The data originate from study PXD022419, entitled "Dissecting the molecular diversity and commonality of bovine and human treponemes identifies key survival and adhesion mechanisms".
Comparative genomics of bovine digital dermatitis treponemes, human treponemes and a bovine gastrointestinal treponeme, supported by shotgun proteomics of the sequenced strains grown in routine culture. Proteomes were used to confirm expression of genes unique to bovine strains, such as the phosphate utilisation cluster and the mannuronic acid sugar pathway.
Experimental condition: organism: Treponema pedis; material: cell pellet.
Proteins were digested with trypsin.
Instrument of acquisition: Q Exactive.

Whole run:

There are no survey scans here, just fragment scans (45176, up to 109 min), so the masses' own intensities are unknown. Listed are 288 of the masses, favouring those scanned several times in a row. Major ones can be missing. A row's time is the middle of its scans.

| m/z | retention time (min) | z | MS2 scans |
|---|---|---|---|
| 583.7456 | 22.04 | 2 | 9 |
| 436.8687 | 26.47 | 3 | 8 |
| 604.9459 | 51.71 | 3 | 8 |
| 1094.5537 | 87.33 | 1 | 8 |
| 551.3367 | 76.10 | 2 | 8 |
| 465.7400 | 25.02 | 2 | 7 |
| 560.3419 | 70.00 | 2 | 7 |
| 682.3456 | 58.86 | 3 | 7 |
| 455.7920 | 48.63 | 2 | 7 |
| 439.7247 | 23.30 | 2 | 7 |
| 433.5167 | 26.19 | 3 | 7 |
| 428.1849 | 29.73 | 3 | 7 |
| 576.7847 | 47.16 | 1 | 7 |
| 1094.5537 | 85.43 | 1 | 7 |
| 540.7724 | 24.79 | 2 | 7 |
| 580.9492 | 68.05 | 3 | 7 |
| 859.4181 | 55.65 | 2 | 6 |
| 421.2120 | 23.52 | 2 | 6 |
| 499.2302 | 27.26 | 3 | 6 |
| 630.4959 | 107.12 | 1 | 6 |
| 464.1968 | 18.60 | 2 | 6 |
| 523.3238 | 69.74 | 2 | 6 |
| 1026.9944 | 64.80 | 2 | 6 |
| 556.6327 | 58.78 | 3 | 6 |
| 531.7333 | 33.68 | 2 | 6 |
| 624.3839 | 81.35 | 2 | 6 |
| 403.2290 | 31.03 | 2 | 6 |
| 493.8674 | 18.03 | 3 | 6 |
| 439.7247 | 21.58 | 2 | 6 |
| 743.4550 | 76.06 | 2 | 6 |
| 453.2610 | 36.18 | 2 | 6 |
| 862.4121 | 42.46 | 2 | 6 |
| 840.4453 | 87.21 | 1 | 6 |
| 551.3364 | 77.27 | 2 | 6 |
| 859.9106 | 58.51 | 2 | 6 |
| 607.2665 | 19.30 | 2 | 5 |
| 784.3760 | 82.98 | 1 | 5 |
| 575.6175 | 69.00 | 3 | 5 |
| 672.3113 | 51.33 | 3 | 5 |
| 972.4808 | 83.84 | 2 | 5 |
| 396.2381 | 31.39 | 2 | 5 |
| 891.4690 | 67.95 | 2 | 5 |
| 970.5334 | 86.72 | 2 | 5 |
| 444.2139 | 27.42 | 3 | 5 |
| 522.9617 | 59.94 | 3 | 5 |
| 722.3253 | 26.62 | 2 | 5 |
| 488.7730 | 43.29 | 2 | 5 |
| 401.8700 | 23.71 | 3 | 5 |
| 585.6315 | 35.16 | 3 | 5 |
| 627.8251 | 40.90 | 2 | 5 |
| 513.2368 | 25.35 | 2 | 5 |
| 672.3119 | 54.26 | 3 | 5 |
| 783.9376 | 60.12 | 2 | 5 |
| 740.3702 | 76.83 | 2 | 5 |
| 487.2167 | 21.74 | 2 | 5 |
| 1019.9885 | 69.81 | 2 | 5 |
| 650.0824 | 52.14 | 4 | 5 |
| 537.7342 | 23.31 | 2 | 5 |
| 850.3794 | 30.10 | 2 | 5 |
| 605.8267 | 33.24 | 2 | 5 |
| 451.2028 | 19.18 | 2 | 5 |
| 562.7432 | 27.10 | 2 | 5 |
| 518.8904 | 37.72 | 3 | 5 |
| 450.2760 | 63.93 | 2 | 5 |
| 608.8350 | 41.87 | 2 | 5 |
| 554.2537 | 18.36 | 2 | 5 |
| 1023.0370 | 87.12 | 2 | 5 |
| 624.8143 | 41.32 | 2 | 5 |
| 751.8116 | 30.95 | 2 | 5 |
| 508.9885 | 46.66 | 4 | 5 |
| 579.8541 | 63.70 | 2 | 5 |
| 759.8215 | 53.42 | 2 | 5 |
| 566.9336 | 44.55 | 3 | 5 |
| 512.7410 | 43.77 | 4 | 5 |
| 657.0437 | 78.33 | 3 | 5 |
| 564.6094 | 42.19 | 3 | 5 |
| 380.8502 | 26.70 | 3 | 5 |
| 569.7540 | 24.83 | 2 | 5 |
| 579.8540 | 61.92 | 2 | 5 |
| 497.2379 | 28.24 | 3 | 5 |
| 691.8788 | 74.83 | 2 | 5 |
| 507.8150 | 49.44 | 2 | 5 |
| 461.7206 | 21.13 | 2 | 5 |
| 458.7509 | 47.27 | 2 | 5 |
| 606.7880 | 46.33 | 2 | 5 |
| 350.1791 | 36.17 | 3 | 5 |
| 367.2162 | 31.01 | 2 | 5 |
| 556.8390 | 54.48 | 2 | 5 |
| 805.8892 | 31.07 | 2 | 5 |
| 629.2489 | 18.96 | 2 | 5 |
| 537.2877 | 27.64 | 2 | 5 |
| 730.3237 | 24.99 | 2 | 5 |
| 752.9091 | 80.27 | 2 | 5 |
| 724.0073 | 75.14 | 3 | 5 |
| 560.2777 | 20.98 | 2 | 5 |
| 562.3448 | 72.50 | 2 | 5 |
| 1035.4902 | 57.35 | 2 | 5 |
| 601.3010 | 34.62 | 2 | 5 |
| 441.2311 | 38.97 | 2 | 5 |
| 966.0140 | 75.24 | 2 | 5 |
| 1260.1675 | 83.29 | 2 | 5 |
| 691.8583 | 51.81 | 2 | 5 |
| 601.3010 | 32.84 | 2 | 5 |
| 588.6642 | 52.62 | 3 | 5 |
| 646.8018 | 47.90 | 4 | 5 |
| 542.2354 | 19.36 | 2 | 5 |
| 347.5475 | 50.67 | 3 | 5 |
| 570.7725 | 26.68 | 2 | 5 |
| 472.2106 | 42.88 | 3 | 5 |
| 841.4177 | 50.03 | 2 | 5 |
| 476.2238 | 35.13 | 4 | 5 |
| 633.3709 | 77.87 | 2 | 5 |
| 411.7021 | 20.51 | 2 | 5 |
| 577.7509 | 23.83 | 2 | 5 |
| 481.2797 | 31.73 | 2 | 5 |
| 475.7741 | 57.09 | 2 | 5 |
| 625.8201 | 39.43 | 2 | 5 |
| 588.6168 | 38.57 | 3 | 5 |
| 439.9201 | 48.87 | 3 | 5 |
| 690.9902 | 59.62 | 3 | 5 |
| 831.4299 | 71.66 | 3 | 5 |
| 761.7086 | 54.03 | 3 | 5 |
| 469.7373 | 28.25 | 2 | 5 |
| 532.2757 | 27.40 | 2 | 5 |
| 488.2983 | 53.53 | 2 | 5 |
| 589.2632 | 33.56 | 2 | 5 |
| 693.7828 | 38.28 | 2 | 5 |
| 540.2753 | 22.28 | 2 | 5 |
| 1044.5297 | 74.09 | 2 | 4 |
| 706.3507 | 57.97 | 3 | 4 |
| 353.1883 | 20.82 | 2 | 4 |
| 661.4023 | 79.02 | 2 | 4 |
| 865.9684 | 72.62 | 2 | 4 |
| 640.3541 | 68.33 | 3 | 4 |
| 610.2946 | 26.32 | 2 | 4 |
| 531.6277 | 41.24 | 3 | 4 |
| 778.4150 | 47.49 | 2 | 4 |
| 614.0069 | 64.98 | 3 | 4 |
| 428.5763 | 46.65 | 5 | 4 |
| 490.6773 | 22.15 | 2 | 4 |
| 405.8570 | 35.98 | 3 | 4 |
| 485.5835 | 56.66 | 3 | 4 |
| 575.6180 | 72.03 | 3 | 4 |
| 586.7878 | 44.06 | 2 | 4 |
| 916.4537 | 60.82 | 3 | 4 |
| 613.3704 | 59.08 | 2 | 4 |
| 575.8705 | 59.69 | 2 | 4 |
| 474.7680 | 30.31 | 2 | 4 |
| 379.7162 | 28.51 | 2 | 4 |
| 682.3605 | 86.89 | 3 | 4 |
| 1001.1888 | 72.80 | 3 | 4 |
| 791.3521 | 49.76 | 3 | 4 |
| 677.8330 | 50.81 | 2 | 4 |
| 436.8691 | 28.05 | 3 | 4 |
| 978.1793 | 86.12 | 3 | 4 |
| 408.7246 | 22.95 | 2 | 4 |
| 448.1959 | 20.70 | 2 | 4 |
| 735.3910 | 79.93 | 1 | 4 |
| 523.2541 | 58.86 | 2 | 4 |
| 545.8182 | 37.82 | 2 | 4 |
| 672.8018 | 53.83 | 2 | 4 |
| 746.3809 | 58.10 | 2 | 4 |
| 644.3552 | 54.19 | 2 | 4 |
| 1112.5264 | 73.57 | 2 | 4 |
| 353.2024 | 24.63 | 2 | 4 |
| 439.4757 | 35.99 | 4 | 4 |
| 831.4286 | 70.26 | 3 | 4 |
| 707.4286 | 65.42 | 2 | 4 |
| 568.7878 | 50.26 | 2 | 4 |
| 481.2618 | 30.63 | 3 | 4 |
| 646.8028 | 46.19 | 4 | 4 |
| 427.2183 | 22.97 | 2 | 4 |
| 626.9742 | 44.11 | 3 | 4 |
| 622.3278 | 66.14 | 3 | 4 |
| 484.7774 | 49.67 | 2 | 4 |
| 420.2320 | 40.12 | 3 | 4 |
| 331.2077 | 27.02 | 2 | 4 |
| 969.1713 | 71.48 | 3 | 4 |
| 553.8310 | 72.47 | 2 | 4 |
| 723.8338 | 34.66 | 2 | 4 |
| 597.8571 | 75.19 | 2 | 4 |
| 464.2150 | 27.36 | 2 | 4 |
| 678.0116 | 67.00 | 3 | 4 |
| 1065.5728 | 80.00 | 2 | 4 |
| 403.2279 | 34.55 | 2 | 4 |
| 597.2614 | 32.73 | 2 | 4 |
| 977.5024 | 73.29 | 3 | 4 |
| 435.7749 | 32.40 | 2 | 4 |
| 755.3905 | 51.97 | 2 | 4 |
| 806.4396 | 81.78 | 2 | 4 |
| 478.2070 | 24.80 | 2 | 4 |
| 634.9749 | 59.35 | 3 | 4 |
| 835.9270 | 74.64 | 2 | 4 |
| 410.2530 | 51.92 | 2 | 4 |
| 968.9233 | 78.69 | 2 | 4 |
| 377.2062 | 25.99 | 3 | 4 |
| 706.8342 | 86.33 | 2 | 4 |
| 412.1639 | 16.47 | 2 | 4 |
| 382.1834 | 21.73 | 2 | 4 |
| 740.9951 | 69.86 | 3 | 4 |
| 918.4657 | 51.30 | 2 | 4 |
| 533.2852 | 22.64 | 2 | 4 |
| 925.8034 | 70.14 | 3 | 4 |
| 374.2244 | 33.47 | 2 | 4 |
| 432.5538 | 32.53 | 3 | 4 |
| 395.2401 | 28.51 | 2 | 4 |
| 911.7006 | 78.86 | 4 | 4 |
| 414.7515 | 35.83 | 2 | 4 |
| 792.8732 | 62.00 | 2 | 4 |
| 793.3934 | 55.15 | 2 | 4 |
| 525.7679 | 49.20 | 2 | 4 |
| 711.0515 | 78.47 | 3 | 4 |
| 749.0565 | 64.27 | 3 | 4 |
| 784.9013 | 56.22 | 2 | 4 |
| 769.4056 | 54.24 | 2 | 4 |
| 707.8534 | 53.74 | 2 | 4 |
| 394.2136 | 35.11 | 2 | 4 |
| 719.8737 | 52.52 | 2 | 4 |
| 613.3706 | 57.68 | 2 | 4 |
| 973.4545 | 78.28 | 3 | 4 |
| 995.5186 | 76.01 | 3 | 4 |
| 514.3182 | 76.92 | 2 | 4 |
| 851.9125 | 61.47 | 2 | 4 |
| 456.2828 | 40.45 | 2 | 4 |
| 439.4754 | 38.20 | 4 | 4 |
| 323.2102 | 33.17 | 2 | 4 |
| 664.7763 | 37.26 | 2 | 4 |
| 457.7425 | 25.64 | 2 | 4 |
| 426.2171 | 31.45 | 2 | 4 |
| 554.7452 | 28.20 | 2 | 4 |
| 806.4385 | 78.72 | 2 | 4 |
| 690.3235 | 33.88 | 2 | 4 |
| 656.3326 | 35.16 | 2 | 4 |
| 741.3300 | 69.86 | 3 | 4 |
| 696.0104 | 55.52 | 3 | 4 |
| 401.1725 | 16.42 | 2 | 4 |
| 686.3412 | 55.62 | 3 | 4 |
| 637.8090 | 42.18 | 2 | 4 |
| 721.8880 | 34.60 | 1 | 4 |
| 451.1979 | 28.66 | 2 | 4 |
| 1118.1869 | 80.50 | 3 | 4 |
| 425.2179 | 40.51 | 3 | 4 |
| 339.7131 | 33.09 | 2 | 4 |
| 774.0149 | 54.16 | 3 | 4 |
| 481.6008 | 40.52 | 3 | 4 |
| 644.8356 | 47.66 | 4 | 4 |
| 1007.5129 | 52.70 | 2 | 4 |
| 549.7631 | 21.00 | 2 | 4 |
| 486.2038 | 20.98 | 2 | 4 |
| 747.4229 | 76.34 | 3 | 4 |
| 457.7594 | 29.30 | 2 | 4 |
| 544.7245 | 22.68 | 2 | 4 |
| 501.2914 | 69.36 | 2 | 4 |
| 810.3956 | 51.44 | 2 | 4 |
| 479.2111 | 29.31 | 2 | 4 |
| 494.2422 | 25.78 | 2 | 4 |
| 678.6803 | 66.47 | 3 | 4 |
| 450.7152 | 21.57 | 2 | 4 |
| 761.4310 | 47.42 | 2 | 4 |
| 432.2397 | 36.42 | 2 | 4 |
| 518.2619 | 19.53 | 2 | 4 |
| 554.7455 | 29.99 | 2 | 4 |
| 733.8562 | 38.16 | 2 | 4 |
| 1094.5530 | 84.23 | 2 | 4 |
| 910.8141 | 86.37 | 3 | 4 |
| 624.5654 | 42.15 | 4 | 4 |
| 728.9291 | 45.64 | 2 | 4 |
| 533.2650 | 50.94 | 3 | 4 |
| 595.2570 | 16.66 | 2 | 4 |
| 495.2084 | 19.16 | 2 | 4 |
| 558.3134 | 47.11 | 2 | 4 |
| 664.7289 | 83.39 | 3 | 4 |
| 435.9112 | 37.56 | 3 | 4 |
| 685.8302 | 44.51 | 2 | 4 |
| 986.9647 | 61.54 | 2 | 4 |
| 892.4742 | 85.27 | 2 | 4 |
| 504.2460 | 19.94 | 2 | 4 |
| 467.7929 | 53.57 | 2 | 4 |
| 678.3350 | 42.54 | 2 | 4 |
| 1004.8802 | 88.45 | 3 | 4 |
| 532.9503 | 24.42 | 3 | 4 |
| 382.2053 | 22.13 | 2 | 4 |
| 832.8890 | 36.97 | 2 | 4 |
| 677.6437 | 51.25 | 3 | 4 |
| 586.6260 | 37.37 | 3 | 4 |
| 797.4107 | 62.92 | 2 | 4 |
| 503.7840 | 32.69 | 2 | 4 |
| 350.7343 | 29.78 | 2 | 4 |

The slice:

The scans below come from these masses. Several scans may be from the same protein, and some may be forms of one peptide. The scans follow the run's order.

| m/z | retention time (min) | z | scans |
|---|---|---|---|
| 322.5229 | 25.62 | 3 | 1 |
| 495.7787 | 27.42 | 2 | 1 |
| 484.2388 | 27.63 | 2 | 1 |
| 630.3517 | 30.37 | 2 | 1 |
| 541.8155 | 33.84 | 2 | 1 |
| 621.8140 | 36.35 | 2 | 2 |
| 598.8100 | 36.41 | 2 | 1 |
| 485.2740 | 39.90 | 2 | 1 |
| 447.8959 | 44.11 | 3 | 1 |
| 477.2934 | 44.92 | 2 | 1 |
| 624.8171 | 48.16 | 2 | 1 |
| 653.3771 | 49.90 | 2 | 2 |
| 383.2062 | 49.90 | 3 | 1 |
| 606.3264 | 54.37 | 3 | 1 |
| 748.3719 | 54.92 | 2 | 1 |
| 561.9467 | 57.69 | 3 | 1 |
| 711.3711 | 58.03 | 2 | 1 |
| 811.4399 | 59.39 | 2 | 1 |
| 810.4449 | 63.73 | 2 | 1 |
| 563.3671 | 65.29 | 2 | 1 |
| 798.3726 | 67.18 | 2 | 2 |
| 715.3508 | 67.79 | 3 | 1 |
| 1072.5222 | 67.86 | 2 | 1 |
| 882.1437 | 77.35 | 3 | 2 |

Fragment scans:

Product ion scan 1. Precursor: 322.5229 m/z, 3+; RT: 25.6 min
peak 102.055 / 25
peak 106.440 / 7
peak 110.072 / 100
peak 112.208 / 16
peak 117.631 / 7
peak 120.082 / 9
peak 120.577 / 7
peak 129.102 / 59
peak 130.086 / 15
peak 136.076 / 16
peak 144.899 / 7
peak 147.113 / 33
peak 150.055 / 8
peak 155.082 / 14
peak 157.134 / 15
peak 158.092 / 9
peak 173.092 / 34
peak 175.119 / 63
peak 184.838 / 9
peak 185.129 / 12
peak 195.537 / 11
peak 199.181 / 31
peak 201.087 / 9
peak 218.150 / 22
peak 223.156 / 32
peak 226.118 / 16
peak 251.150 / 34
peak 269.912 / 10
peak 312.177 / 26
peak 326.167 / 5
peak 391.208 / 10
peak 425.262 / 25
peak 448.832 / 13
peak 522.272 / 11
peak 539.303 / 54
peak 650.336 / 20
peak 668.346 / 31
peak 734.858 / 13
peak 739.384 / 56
Leading candidate: IIAENLHR, probability 99%
Peak identities:
- 175.119: y1
- 312.177: y2
- 425.262: y3
- 539.303: y4
- 668.346: y5
- 739.384: y6
- 158.092: y1-NH3
- 522.272: y4-NH3
- 650.336: y5-H2O
- 326.167: y5-NH3 2+
- 199.181: a2
- 157.134: IA-CO internal
- 173.092: AE-CO internal
- 185.129: IA internal
- 201.087: AE internal
- 223.156: LH-CO internal
- 251.150: LH internal
- 102.055: imm. E
- 110.072: imm. H

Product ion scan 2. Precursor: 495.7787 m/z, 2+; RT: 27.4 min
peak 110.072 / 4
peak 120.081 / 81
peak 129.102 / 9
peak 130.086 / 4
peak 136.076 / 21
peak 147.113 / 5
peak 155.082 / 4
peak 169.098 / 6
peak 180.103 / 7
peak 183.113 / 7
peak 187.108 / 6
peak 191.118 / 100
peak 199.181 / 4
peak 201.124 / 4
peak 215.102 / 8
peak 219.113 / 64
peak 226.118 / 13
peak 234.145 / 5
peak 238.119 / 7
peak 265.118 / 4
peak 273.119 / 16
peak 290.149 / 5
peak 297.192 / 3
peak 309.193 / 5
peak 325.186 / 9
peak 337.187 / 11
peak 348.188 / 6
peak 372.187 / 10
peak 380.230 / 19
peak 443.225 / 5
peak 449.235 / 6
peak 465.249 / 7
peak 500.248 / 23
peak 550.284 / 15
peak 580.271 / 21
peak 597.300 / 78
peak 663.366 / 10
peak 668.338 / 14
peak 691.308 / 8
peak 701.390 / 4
Leading candidate: VDIITTNSK, probability 90%
Peak identities:
- 147.113: y1
- 234.145: y2
- 348.188: y3
- 449.235: y4
- 550.284: y5
- 663.366: y6
- 215.102: b2
- 129.102: y1-H2O
- 130.086: y1-NH3
- 187.108: a2

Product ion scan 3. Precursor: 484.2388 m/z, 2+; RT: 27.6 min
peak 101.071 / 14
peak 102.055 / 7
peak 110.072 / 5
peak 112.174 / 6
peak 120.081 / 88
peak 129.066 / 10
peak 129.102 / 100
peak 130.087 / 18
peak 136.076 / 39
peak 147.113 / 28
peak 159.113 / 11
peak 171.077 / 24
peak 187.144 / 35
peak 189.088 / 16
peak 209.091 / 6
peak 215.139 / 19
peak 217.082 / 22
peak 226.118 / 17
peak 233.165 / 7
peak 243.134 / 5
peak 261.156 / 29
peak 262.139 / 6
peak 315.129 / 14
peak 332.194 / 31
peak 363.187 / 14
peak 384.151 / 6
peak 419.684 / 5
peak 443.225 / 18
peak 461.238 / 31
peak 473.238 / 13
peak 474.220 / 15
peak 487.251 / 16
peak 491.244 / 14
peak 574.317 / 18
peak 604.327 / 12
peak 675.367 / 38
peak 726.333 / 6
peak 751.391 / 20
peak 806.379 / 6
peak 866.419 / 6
Leading candidate: TDFIQTDK, probability 90%
Peak identities:
- 147.113: y1
- 262.139: y2
- 363.187: y3
- 491.244: y4
- 604.327: y5
- 751.391: y6
- 866.419: y7
- 217.082: b2
- 129.102: y1-H2O
- 130.087: y1-NH3
- 473.238: y4-H2O
- 474.220: y4-NH3
- 189.088: a2
- 101.071: imm. Q
- 120.081: imm. F

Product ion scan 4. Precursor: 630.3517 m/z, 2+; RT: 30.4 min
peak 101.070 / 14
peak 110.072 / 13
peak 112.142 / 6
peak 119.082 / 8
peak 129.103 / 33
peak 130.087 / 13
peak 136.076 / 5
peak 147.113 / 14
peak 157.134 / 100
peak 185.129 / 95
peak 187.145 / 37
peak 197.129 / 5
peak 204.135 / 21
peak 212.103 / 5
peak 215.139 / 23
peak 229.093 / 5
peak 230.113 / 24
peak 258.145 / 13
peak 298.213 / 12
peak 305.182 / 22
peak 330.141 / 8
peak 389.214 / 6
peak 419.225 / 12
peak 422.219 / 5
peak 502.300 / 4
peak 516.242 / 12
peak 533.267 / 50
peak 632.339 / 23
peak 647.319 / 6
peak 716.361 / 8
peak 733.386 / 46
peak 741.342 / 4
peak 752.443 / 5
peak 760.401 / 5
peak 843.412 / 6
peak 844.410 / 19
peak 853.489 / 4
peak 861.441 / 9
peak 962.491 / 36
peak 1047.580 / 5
Leading candidate: ALLTQTVNNTGK, probability 99%
Peak identities:
- 147.113: y1
- 204.135: y2
- 305.182: y3
- 419.225: y4
- 533.267: y5
- 632.339: y6
- 733.386: y7
- 861.441: y8
- 962.491: y9
- 185.129: b2
- 298.213: b3
- 129.103: y1-H2O
- 130.087: y1-NH3
- 516.242: y5-NH3
- 716.361: y7-NH3
- 844.410: y8-NH3
- 422.219: y8-H2O 2+
- 157.134: a2
- 187.145: LT-CO internal
- 197.129: LT-H2O internal
- 212.103: TQ-H2O internal
- 215.139: LT internal
- 229.093: NN internal
- 230.113: TQ internal
- 330.141: NNT internal
- 101.070: imm. Q

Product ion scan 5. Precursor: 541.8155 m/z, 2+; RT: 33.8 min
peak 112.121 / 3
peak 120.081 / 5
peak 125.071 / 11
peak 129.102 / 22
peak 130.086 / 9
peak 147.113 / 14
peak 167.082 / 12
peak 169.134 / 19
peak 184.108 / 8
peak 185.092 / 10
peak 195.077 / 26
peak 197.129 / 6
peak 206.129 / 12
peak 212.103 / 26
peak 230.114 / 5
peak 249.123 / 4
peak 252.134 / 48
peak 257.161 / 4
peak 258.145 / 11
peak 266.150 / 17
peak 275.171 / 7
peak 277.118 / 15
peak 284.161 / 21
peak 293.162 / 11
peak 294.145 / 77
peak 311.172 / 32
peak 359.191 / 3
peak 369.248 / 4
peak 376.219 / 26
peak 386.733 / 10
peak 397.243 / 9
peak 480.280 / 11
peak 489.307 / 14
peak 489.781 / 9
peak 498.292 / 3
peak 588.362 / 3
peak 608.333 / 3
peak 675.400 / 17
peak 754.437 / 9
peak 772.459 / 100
Leading candidate: NPVPSVLTQK, probability 99%
Peak identities:
- 147.113: y1
- 275.171: y2
- 376.219: y3
- 489.307: y4
- 675.400: y6
- 772.459: y7
- 386.733: y7 2+
- 212.103: b2
- 311.172: b3
- 129.102: y1-H2O
- 130.086: y1-NH3
- 257.161: y2-H2O
- 258.145: y2-NH3
- 359.191: y3-NH3
- 195.077: b2-NH3
- 293.162: b3-H2O
- 294.145: b3-NH3
- 184.108: a2
- 167.082: PS-H2O internal
- 169.134: PV-CO internal
- 185.092: PS internal
- 197.129: PV internal
- 230.114: TQ internal
- 266.150: VPS-H2O internal
- 284.161: VPS internal
- 397.243: PSVL internal
- 480.280: PVPSV internal
- 498.292: PSVLT internal

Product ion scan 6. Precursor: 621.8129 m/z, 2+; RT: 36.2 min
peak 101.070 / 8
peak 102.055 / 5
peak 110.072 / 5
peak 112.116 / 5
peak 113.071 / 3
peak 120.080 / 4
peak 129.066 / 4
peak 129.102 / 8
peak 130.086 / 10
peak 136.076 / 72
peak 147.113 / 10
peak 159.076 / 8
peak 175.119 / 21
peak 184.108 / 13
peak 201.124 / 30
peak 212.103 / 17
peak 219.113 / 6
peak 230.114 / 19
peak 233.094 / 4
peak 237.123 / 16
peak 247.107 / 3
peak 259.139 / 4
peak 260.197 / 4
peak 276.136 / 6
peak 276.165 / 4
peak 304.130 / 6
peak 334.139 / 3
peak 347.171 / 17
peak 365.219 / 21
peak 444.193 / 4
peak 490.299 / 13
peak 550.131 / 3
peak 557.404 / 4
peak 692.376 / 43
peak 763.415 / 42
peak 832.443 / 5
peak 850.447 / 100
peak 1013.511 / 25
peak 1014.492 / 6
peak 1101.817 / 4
Leading candidate: AGTYSAAMTLTR, probability 99%
Peak identities:
- 175.119: y1
- 276.165: y2
- 490.299: y4
- 692.376: y6
- 763.415: y7
- 850.447: y8
- 1013.511: y9
- 129.066: b2
- 230.114: b3
- 259.139: y2-NH3
- 832.443: y8-H2O
- 212.103: b3-H2O
- 101.070: a2
- 159.076: GT internal
- 233.094: MT internal
- 304.130: AMT internal
- 136.076: imm. Y

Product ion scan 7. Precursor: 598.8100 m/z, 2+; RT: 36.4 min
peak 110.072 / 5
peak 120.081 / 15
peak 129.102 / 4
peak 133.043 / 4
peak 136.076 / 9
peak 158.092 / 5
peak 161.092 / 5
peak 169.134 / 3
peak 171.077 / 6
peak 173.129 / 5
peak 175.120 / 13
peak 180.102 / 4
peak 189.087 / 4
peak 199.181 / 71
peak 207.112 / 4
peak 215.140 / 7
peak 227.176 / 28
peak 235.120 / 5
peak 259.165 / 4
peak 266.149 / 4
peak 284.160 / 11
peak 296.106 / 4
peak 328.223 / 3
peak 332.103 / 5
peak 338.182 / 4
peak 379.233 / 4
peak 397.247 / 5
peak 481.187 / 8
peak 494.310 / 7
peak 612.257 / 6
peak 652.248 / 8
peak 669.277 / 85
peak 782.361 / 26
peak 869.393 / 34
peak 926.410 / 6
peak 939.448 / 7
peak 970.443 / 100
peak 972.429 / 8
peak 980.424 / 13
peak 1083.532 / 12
Leading candidate: ILTSIGNC[Carbamidomethyl]YR, probability 99%
Peak identities:
- 175.120: y1
- 338.182: y2
- 612.257: y4
- 669.277: y5
- 782.361: y6
- 869.393: y7
- 970.443: y8
- 1083.532: y9
- 227.176: b2
- 328.223: b3
- 158.092: y1-NH3
- 481.187: y3-NH3
- 652.248: y5-NH3
- 397.247: b4-H2O
- 199.181: a2
- 161.092: TS-CO internal
- 171.077: TS-H2O internal
- 189.087: TS internal
- 215.140: LT internal
- 332.103: GNC[Carbamidomethyl] internal
- 133.043: imm. C(cam)
- 136.076: imm. Y

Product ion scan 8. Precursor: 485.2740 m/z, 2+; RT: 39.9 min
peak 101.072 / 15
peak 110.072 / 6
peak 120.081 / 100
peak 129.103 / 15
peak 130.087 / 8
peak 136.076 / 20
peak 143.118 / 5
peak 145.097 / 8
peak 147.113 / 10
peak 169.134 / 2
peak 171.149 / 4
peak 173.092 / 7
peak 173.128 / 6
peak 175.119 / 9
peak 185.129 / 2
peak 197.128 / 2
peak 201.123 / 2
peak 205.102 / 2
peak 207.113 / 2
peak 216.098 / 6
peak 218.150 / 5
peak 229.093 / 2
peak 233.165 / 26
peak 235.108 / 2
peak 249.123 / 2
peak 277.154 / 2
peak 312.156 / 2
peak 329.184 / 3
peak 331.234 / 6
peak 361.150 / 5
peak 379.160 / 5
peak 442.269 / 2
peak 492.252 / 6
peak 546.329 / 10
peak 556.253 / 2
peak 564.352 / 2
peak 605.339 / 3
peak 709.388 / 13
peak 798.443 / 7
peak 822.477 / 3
Leading candidate: FLYSQLAK, probability 95%
Peak identities:
- 147.113: y1
- 218.150: y2
- 331.234: y3
- 546.329: y5
- 709.388: y6
- 822.477: y7
- 129.103: y1-H2O
- 130.087: y1-NH3
- 201.123: y2-NH3
- 442.269: y4-NH3
- 233.165: a2
- 185.129: LA internal
- 216.098: SQ internal
- 277.154: LY internal
- 329.184: SQL internal
- 361.150: YSQ-H2O internal
- 379.160: YSQ internal
- 101.072: imm. Q
- 120.081: imm. F
- 136.076: imm. Y

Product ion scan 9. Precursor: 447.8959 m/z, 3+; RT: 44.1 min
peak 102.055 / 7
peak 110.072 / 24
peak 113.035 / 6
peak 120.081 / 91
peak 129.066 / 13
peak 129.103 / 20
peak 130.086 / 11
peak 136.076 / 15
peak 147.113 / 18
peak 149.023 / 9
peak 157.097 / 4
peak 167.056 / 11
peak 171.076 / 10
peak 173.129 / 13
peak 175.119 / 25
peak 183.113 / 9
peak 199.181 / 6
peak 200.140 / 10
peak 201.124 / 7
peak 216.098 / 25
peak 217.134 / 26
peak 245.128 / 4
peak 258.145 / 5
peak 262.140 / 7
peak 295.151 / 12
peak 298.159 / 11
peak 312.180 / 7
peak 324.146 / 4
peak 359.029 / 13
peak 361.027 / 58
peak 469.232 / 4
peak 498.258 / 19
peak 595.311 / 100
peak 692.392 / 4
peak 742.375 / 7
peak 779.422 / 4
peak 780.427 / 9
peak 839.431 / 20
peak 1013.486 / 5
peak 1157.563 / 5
Leading candidate: TNLSSPFPWHR, probability 99%
Peak identities:
- 175.119: y1
- 312.180: y2
- 498.258: y3
- 595.311: y4
- 298.159: y4 2+
- 742.375: y5
- 839.431: y6
- 216.098: b2
- 295.151: y2-NH3
- 173.129: LS-CO internal
- 183.113: LS-H2O internal
- 201.124: LS internal
- 217.134: PF-CO internal
- 245.128: PF internal
- 324.146: WH internal
- 110.072: imm. H
- 120.081: imm. F

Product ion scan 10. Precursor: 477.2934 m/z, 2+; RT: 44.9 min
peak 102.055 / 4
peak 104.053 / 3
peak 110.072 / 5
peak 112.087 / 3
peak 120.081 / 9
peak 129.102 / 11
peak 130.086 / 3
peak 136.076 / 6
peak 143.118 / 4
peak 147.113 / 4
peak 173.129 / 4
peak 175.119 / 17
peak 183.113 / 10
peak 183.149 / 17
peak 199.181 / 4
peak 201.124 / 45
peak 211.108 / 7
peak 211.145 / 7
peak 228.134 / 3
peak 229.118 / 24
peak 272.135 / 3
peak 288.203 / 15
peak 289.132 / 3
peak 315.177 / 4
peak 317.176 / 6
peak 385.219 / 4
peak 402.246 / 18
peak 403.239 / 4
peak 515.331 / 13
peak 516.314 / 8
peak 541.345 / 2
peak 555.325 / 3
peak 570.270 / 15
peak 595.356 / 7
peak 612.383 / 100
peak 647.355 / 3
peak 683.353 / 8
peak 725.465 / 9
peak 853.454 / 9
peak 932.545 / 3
Leading candidate: EVIPILNR, probability 99%
Peak identities:
- 175.119: y1
- 402.246: y3
- 515.331: y4
- 612.383: y5
- 725.465: y6
- 229.118: b2
- 272.135: y2-NH3
- 385.219: y3-NH3
- 595.356: y5-NH3
- 211.108: b2-H2O
- 102.055: a1
- 201.124: a2
- 183.149: IP-CO internal
- 211.145: IP internal
- 228.134: LN internal
- 112.087: imm. R-NH3

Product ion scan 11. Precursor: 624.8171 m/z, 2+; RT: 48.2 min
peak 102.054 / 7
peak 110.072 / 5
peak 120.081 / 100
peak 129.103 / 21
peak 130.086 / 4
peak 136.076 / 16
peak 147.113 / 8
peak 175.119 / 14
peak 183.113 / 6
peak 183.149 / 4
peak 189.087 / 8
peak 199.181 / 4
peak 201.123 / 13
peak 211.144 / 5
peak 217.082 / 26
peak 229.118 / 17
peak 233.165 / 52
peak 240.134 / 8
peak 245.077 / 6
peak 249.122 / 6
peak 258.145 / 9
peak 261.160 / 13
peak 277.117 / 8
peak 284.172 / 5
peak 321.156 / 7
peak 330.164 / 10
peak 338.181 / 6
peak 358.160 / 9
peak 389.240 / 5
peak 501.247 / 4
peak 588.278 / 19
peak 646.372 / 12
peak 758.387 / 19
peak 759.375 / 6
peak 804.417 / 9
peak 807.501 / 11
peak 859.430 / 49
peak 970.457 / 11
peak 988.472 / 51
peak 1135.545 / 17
Leading candidate: LFETGLSYYR, probability 99%
Peak identities:
- 175.119: y1
- 338.181: y2
- 501.247: y3
- 588.278: y4
- 758.387: y6
- 859.430: y7
- 988.472: y8
- 1135.545: y9
- 261.160: b2
- 321.156: y2-NH3
- 970.457: y8-H2O
- 233.165: a2
- 183.113: LS-H2O internal
- 201.123: LS internal
- 240.134: GLS-H2O internal
- 249.122: FE-CO internal
- 258.145: GLS internal
- 277.117: FE internal
- 102.054: imm. E
- 120.081: imm. F
- 136.076: imm. Y

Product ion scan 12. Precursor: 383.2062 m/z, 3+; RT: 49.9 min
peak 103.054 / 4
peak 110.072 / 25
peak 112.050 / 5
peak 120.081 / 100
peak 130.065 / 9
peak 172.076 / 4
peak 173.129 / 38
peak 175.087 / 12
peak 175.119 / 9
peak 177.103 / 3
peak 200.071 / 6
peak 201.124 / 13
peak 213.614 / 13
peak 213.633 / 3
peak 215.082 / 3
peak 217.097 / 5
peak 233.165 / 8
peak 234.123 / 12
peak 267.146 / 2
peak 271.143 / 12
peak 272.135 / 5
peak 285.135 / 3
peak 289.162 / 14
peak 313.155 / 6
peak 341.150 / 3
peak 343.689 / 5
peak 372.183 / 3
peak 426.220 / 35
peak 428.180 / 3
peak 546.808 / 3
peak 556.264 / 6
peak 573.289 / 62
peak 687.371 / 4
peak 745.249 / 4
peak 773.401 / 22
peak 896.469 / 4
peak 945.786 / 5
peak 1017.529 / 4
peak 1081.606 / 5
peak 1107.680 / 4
Leading candidate: NFLSLFHNR, probability 99%
Peak identities:
- 175.119: y1
- 289.162: y2
- 426.220: y3
- 213.614: y3 2+
- 573.289: y4
- 343.689: y5 2+
- 773.401: y6
- 272.135: y2-NH3
- 556.264: y4-NH3
- 234.123: a2
- 173.129: LS-CO internal
- 201.124: LS internal
- 285.135: FH internal
- 110.072: imm. H
- 120.081: imm. F

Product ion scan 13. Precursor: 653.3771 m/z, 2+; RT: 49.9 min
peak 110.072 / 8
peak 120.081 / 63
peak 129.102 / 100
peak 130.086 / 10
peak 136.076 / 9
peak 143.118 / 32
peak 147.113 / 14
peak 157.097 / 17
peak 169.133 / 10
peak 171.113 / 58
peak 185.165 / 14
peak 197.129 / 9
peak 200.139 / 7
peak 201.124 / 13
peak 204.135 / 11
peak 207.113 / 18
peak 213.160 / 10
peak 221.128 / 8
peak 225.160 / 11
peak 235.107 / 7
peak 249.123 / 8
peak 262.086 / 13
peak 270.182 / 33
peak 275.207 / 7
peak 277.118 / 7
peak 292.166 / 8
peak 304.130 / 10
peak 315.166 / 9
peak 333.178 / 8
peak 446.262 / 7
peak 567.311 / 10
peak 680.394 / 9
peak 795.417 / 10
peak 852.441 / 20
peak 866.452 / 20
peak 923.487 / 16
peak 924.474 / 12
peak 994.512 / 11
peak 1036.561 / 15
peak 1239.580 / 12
Leading candidate: AVVLATGTFLEGK, probability 99%
Peak identities:
- 147.113: y1
- 204.135: y2
- 333.178: y3
- 446.262: y4
- 852.441: y8
- 923.487: y9
- 1036.561: y10
- 171.113: b2
- 270.182: b3
- 129.102: y1-H2O
- 130.086: y1-NH3
- 315.166: y3-H2O
- 143.118: a2
- 185.165: VL-CO internal
- 213.160: VL internal
- 221.128: TF-CO internal
- 249.123: TF internal
- 120.081: imm. F

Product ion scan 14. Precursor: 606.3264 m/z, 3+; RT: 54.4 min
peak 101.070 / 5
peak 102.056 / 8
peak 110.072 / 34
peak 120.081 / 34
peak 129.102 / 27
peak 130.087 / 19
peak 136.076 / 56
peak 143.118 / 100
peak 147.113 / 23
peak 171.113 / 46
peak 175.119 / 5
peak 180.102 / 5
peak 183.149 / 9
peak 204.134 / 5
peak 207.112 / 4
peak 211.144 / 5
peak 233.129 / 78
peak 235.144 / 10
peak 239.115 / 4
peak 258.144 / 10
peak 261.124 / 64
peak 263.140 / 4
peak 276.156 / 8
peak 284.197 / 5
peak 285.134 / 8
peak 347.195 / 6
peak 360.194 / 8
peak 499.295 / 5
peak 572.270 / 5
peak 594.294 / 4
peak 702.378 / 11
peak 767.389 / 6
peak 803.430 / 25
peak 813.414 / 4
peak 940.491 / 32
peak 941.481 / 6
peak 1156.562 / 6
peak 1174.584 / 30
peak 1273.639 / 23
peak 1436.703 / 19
Leading candidate: GILPYVSFHTLQNAEK, probability 99%
Peak identities:
- 147.113: y1
- 276.156: y2
- 347.195: y3
- 702.378: y6
- 803.430: y7
- 940.491: y8
- 1174.584: y10
- 767.389: y13 2+
- 171.113: b2
- 284.197: b3
- 129.102: y1-H2O
- 130.087: y1-NH3
- 258.144: y2-H2O
- 572.270: y5-NH3
- 143.118: a2
- 183.149: LP-CO internal
- 211.144: LP internal
- 233.129: PY-CO internal
- 235.144: YV-CO internal
- 239.115: HT internal
- 261.124: PY internal
- 263.140: YV internal
- 285.134: FH internal
- 360.194: PYV internal
- 594.294: PYVSF internal
- 101.070: imm. Q
- 102.056: imm. E
- 110.072: imm. H
- 120.081: imm. F
- 136.076: imm. Y

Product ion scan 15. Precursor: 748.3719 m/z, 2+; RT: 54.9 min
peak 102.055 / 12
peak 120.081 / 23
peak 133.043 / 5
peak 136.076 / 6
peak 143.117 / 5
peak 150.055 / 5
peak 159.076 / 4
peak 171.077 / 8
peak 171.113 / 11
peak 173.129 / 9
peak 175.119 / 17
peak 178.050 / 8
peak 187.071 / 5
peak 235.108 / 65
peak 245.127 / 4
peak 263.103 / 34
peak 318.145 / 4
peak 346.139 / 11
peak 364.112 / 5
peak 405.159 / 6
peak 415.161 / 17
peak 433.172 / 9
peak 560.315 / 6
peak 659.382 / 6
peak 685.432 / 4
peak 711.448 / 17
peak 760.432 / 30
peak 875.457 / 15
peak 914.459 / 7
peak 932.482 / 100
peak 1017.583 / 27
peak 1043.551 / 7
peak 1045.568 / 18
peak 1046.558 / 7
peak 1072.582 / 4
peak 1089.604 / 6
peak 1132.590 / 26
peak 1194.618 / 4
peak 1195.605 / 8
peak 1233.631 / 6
Leading candidate: DFTSIGDTVNLASR, probability 99%
Peak identities:
- 175.119: y1
- 560.315: y5
- 659.382: y6
- 760.432: y7
- 875.457: y8
- 932.482: y9
- 1045.568: y10
- 1132.590: y11
- 1233.631: y12
- 263.103: b2
- 245.127: y2-NH3
- 914.459: y9-H2O
- 346.139: b3-H2O
- 433.172: b4-H2O
- 235.108: a2
- 143.117: IG-CO internal
- 159.076: AS internal
- 171.113: IG internal
- 120.081: imm. F

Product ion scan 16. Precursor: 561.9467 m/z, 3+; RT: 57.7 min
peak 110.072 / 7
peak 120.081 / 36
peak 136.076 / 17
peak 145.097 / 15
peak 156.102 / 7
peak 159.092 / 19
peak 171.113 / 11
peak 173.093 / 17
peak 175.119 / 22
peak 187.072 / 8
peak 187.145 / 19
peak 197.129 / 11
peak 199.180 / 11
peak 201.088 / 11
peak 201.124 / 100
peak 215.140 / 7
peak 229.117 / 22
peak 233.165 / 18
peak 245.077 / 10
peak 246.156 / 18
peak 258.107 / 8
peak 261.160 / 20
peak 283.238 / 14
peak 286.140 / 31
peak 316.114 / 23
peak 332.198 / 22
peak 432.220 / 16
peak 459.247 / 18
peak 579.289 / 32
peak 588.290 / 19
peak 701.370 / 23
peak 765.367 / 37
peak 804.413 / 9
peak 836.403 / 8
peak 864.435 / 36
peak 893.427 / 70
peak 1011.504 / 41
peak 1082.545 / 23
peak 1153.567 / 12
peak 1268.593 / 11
Leading candidate: ITAEDAAFYIEHFR with an M+1 precursor, probability 99%
Peak identities:
- 175.119: y1
- 459.247: y3
- 588.290: y4
- 701.370: y5
- 864.435: y6
- 1011.504: y7
- 1082.545: y8
- 1153.567: y9
- 1268.593: y10
- 215.140: b2
- 197.129: b2-H2O
- 187.145: a2
- 258.107: DAA internal
- 316.114: AED internal
- 110.072: imm. H
- 120.081: imm. F
- 136.076: imm. Y

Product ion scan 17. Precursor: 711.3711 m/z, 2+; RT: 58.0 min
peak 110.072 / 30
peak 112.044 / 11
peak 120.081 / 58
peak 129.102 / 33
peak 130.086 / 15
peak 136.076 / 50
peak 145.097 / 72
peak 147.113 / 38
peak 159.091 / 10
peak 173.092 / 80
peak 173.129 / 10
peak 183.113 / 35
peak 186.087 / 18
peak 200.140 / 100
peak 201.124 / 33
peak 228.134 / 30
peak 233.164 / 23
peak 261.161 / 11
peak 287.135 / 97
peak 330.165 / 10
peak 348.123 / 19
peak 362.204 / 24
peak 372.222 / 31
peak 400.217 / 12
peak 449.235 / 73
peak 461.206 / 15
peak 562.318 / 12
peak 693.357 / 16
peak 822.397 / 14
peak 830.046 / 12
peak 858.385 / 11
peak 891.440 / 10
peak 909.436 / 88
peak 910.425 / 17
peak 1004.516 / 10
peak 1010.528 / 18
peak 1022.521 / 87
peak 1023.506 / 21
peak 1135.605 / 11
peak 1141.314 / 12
Leading candidate: TANILSEMLSGSAK, probability 99%
Peak identities:
- 147.113: y1
- 362.204: y4
- 449.235: y5
- 562.318: y6
- 693.357: y7
- 822.397: y8
- 909.436: y9
- 1022.521: y10
- 1135.605: y11
- 173.092: b2
- 287.135: b3
- 400.217: b4
- 129.102: y1-H2O
- 130.086: y1-NH3
- 200.140: y2-H2O
- 201.124: y2-NH3
- 1004.516: y10-H2O
- 145.097: a2
- 372.222: a4
- 186.087: AN internal
- 228.134: NI internal
- 330.165: LSE internal
- 348.123: SEM internal
- 461.206: LSEM internal

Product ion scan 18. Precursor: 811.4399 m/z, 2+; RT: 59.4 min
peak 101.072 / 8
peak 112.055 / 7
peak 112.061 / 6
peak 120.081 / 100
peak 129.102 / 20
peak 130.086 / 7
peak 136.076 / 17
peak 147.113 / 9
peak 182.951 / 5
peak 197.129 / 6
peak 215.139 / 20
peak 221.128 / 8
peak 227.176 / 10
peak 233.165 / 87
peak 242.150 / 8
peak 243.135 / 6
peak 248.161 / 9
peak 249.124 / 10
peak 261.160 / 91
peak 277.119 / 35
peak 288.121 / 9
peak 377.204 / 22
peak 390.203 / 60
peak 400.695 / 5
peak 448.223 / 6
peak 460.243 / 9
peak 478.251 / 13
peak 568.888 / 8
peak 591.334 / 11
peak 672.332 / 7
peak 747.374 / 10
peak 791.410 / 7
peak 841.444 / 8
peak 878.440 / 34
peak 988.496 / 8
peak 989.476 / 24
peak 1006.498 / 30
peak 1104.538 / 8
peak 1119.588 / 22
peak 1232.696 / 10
Leading candidate: IFEILQSAELTTEK, probability 99%
Peak identities:
- 147.113: y1
- 377.204: y3
- 478.251: y4
- 591.334: y5
- 791.410: y7
- 878.440: y8
- 1006.498: y9
- 1119.588: y10
- 261.160: b2
- 390.203: b3
- 129.102: y1-H2O
- 130.086: y1-NH3
- 460.243: y4-H2O
- 988.496: y9-H2O
- 989.476: y9-NH3
- 233.165: a2
- 197.129: LT-H2O internal
- 215.139: LT internal
- 227.176: IL internal
- 242.150: LQ internal
- 243.135: EI internal
- 249.124: FE-CO internal
- 277.119: FE internal
- 288.121: SAE internal
- 101.072: imm. Q
- 120.081: imm. F

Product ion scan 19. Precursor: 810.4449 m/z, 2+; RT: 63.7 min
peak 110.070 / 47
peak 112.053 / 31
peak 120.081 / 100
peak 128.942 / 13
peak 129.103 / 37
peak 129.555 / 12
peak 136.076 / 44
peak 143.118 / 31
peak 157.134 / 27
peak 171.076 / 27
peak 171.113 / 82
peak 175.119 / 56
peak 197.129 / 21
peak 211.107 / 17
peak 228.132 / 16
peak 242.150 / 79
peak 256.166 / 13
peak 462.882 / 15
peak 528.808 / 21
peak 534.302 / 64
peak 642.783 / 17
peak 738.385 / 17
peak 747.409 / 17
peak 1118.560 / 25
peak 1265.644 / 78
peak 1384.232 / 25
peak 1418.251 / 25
Leading candidate: VAAIFEELNVPYVR, probability 90%
Peak identities:
- 175.119: y1
- 534.302: y4
- 747.409: y6
- 1265.644: y10
- 171.113: b2
- 242.150: b3
- 143.118: a2
- 197.129: VP internal
- 228.132: LN internal
- 256.166: AAI internal
- 120.081: imm. F
- 136.076: imm. Y

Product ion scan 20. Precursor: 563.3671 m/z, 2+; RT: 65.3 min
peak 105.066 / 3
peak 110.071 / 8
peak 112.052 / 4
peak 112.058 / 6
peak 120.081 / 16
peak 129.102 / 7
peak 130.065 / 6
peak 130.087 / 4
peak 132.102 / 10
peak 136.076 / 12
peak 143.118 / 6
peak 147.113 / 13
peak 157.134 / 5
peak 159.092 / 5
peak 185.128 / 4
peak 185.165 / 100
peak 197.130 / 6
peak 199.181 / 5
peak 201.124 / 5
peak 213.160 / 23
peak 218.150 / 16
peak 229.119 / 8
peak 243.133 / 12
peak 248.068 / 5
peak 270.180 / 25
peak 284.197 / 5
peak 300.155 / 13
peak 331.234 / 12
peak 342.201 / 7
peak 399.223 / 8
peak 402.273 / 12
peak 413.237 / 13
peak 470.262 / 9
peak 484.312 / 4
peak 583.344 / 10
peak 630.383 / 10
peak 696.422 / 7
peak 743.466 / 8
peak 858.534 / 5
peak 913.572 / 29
Leading candidate: no peptide assigned

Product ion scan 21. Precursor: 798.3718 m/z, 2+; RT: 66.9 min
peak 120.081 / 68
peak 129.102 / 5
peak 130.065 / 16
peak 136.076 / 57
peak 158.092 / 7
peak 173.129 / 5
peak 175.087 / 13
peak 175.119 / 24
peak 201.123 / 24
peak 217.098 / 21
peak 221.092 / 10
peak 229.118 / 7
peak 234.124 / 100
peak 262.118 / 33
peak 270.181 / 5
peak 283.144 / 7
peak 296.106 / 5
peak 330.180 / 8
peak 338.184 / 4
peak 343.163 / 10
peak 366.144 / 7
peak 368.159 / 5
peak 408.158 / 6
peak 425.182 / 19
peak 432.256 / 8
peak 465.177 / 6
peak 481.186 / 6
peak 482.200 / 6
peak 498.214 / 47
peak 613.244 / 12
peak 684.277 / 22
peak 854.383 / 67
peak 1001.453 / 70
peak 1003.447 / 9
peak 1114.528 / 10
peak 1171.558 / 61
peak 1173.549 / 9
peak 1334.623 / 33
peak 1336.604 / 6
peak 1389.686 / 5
Leading candidate: NFYGLFGLADC[Carbamidomethyl]YR, probability 99%
Peak identities:
- 175.119: y1
- 338.184: y2
- 498.214: y3
- 613.244: y4
- 684.277: y5
- 854.383: y7
- 1001.453: y8
- 1114.528: y9
- 1171.558: y10
- 1334.623: y11
- 262.118: b2
- 425.182: b3
- 482.200: b4
- 158.092: y1-NH3
- 481.186: y3-NH3
- 408.158: b3-NH3
- 465.177: b4-NH3
- 234.124: a2
- 221.092: YG internal
- 368.159: FYG internal
- 120.081: imm. F
- 136.076: imm. Y

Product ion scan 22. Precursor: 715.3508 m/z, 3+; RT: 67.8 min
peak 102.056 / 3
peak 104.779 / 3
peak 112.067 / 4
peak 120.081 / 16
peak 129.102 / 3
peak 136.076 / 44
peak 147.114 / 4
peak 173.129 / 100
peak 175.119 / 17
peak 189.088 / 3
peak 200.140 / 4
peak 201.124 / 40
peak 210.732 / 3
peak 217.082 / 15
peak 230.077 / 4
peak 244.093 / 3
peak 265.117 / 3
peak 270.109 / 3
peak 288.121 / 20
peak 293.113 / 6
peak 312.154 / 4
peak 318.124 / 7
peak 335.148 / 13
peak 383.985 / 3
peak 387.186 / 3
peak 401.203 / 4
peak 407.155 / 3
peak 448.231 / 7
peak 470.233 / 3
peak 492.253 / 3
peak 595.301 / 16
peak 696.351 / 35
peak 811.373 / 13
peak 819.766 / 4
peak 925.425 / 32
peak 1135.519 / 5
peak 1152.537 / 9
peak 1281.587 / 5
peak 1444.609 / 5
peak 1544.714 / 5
Leading candidate: SIISEAVYENLNDTFIC[Carbamidomethyl]R, probability 99%
Peak identities:
- 175.119: y1
- 335.148: y2
- 448.231: y3
- 595.301: y4
- 696.351: y5
- 811.373: y6
- 925.425: y7
- 1152.537: y9
- 1281.587: y10
- 201.124: b2
- 318.124: y2-NH3
- 1135.519: y9-NH3
- 173.129: a2
- 189.088: SE-CO internal
- 217.082: SE internal
- 230.077: ND internal
- 244.093: EN internal
- 265.117: YE-CO internal
- 293.113: YE internal
- 387.186: SEAV internal
- 401.203: ISEA internal
- 407.155: YEN internal
- 102.056: imm. E
- 120.081: imm. F
- 136.076: imm. Y

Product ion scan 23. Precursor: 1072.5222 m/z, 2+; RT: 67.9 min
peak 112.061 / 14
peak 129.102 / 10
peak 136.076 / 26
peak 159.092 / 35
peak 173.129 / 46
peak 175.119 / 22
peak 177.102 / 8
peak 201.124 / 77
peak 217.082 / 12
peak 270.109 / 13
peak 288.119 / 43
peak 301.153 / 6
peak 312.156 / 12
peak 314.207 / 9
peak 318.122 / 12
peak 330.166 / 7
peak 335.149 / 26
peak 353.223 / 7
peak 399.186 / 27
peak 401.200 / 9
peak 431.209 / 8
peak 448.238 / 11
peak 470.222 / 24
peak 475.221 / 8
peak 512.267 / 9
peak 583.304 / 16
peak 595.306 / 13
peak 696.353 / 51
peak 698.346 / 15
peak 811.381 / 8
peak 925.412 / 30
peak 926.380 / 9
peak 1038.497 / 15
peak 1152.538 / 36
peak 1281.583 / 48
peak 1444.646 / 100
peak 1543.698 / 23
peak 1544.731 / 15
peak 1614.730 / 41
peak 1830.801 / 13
The same neutral mass as scan 22, in a different charge state and at about the same time. Recurring here: that scan's y2, y3, y4, y5, y6, y7, y9 and y10.
Leading candidate: SIISEAVYENLNDTFIC[Carbamidomethyl]R, probability 99%
Peak identities:
- 175.119: y1
- 335.149: y2
- 448.238: y3
- 595.306: y4
- 696.353: y5
- 811.381: y6
- 925.412: y7
- 1038.497: y8
- 1152.538: y9
- 1281.583: y10
- 1444.646: y11
- 1543.698: y12
- 1614.730: y13
- 1830.801: y15
- 201.124: b2
- 314.207: b3
- 318.122: y2-NH3
- 431.209: y3-NH3
- 512.267: b5-H2O
- 583.304: b6-H2O
- 173.129: a2
- 217.082: SE internal
- 270.109: SEA-H2O internal
- 288.119: SEA internal
- 312.156: ISE-H2O internal
- 330.166: ISE internal
- 401.200: ISEA internal
- 136.076: imm. Y

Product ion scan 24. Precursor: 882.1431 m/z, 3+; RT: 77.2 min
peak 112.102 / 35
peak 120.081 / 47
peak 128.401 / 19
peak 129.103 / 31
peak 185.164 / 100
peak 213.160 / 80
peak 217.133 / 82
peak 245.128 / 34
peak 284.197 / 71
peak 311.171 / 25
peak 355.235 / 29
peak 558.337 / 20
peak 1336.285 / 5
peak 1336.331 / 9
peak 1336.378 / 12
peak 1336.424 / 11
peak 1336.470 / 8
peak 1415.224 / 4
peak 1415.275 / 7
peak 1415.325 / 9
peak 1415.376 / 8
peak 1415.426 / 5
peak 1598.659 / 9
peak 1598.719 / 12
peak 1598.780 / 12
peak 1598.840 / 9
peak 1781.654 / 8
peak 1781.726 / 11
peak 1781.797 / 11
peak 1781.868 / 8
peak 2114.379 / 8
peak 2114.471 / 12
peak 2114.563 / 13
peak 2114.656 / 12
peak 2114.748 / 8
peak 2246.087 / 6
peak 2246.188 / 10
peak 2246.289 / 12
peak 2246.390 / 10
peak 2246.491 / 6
Leading candidate: no confident match

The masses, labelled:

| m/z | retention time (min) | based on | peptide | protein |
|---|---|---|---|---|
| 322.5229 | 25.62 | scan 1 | IIAENLHR | mnmG |
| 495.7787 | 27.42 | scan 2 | VDIITTNSK | Adenylate/guanylate cyclase catalytic (S5ZKH3) |
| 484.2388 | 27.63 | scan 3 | TDFIQTDK | MFS transporter (S5ZLZ5) |
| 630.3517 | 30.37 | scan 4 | ALLTQTVNNTGK | Adenylate/guanylate cyclase catalytic (S5ZKH3) |
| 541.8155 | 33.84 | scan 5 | NPVPSVLTQK | MFS transporter (S5ZLZ5) |
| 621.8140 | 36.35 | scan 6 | AGTYSAAMTLTR | MFS transporter (S5ZLZ5) |
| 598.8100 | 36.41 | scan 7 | ILTSIGNC[Carbamidomethyl]YR | Tetratricopeptide repeat protein (A0AA87NNY9) |
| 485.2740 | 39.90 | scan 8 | FLYSQLAK | mnmG |
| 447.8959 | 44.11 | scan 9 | TNLSSPFPWHR | Adenylate/guanylate cyclase catalytic (S5ZKH3) |
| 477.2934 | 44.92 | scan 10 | EVIPILNR | Adenylate/guanylate cyclase catalytic (S5ZKH3) |
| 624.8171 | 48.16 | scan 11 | LFETGLSYYR | Adenylate/guanylate cyclase catalytic (S5ZKH3) |
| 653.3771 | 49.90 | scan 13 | AVVLATGTFLEGK | mnmG |
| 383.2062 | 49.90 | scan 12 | NFLSLFHNR | MFS transporter (S5ZLZ5) |
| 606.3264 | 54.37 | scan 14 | GILPYVSFHTLQNAEK | Adenylate/guanylate cyclase catalytic (S5ZKH3) |
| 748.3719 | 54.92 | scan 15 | DFTSIGDTVNLASR | Adenylate/guanylate cyclase catalytic (S5ZKH3) |
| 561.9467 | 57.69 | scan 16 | ITAEDAAFYIEHFR with an M+1 precursor | Adenylate/guanylate cyclase catalytic (S5ZKH3) |
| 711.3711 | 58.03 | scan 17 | TANILSEMLSGSAK | Adenylate/guanylate cyclase catalytic (S5ZKH3) |
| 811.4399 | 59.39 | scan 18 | IFEILQSAELTTEK | Adenylate/guanylate cyclase catalytic (S5ZKH3) |
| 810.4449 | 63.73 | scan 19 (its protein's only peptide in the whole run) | VAAIFEELNVPYVR | Uridine phosphorylase (S5ZMJ5) (rests on one peptide) |
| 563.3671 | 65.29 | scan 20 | unassigned | - |
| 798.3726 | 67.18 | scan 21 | NFYGLFGLADC[Carbamidomethyl]YR | Tetratricopeptide repeat protein (A0AA87NNY9) |
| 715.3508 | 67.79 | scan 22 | SIISEAVYENLNDTFIC[Carbamidomethyl]R | Adenylate/guanylate cyclase catalytic (S5ZKH3) |
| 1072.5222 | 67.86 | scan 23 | SIISEAVYENLNDTFIC[Carbamidomethyl]R | Adenylate/guanylate cyclase catalytic (S5ZKH3) |
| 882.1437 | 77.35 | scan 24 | unassigned | - |

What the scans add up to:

- Scans 1, 8 and 13: 3 peptides of tRNA uridine 5-carboxymethylaminomethyl modification enzyme MnmG (mnmG, S5ZYV7, Treponema pedis). These scans cover residues 102-109, 159-171 and 262-269 of its 631 residues.
- Scans 2, 4, 9, 10, 11, 14, 15, 16, 17, 18, 22 and 23: 11 peptides of Adenylate/guanylate cyclase catalytic (TPE_0561, S5ZKH3, Treponema pedis). These scans cover residues 266-277, 307-326, 365-378, 471-484, 518-533, 565-572, 658-671, 683-700, 716-729 and 736-745 of its 796 residues.
- Scans 3, 5, 6 and 12: 4 peptides of MFS transporter (TPE_1091, S5ZLZ5, Treponema pedis). These scans cover residues 225-233, 365-376, 399-408 and 496-503 of its 630 residues.
- Scans 7 and 21: 2 peptides of Tetratricopeptide repeat protein (HMPREF9195_00105, A0AA87NNY9, Treponema medium). These scans cover residues 210-219 and 241-253 of its 388 residues.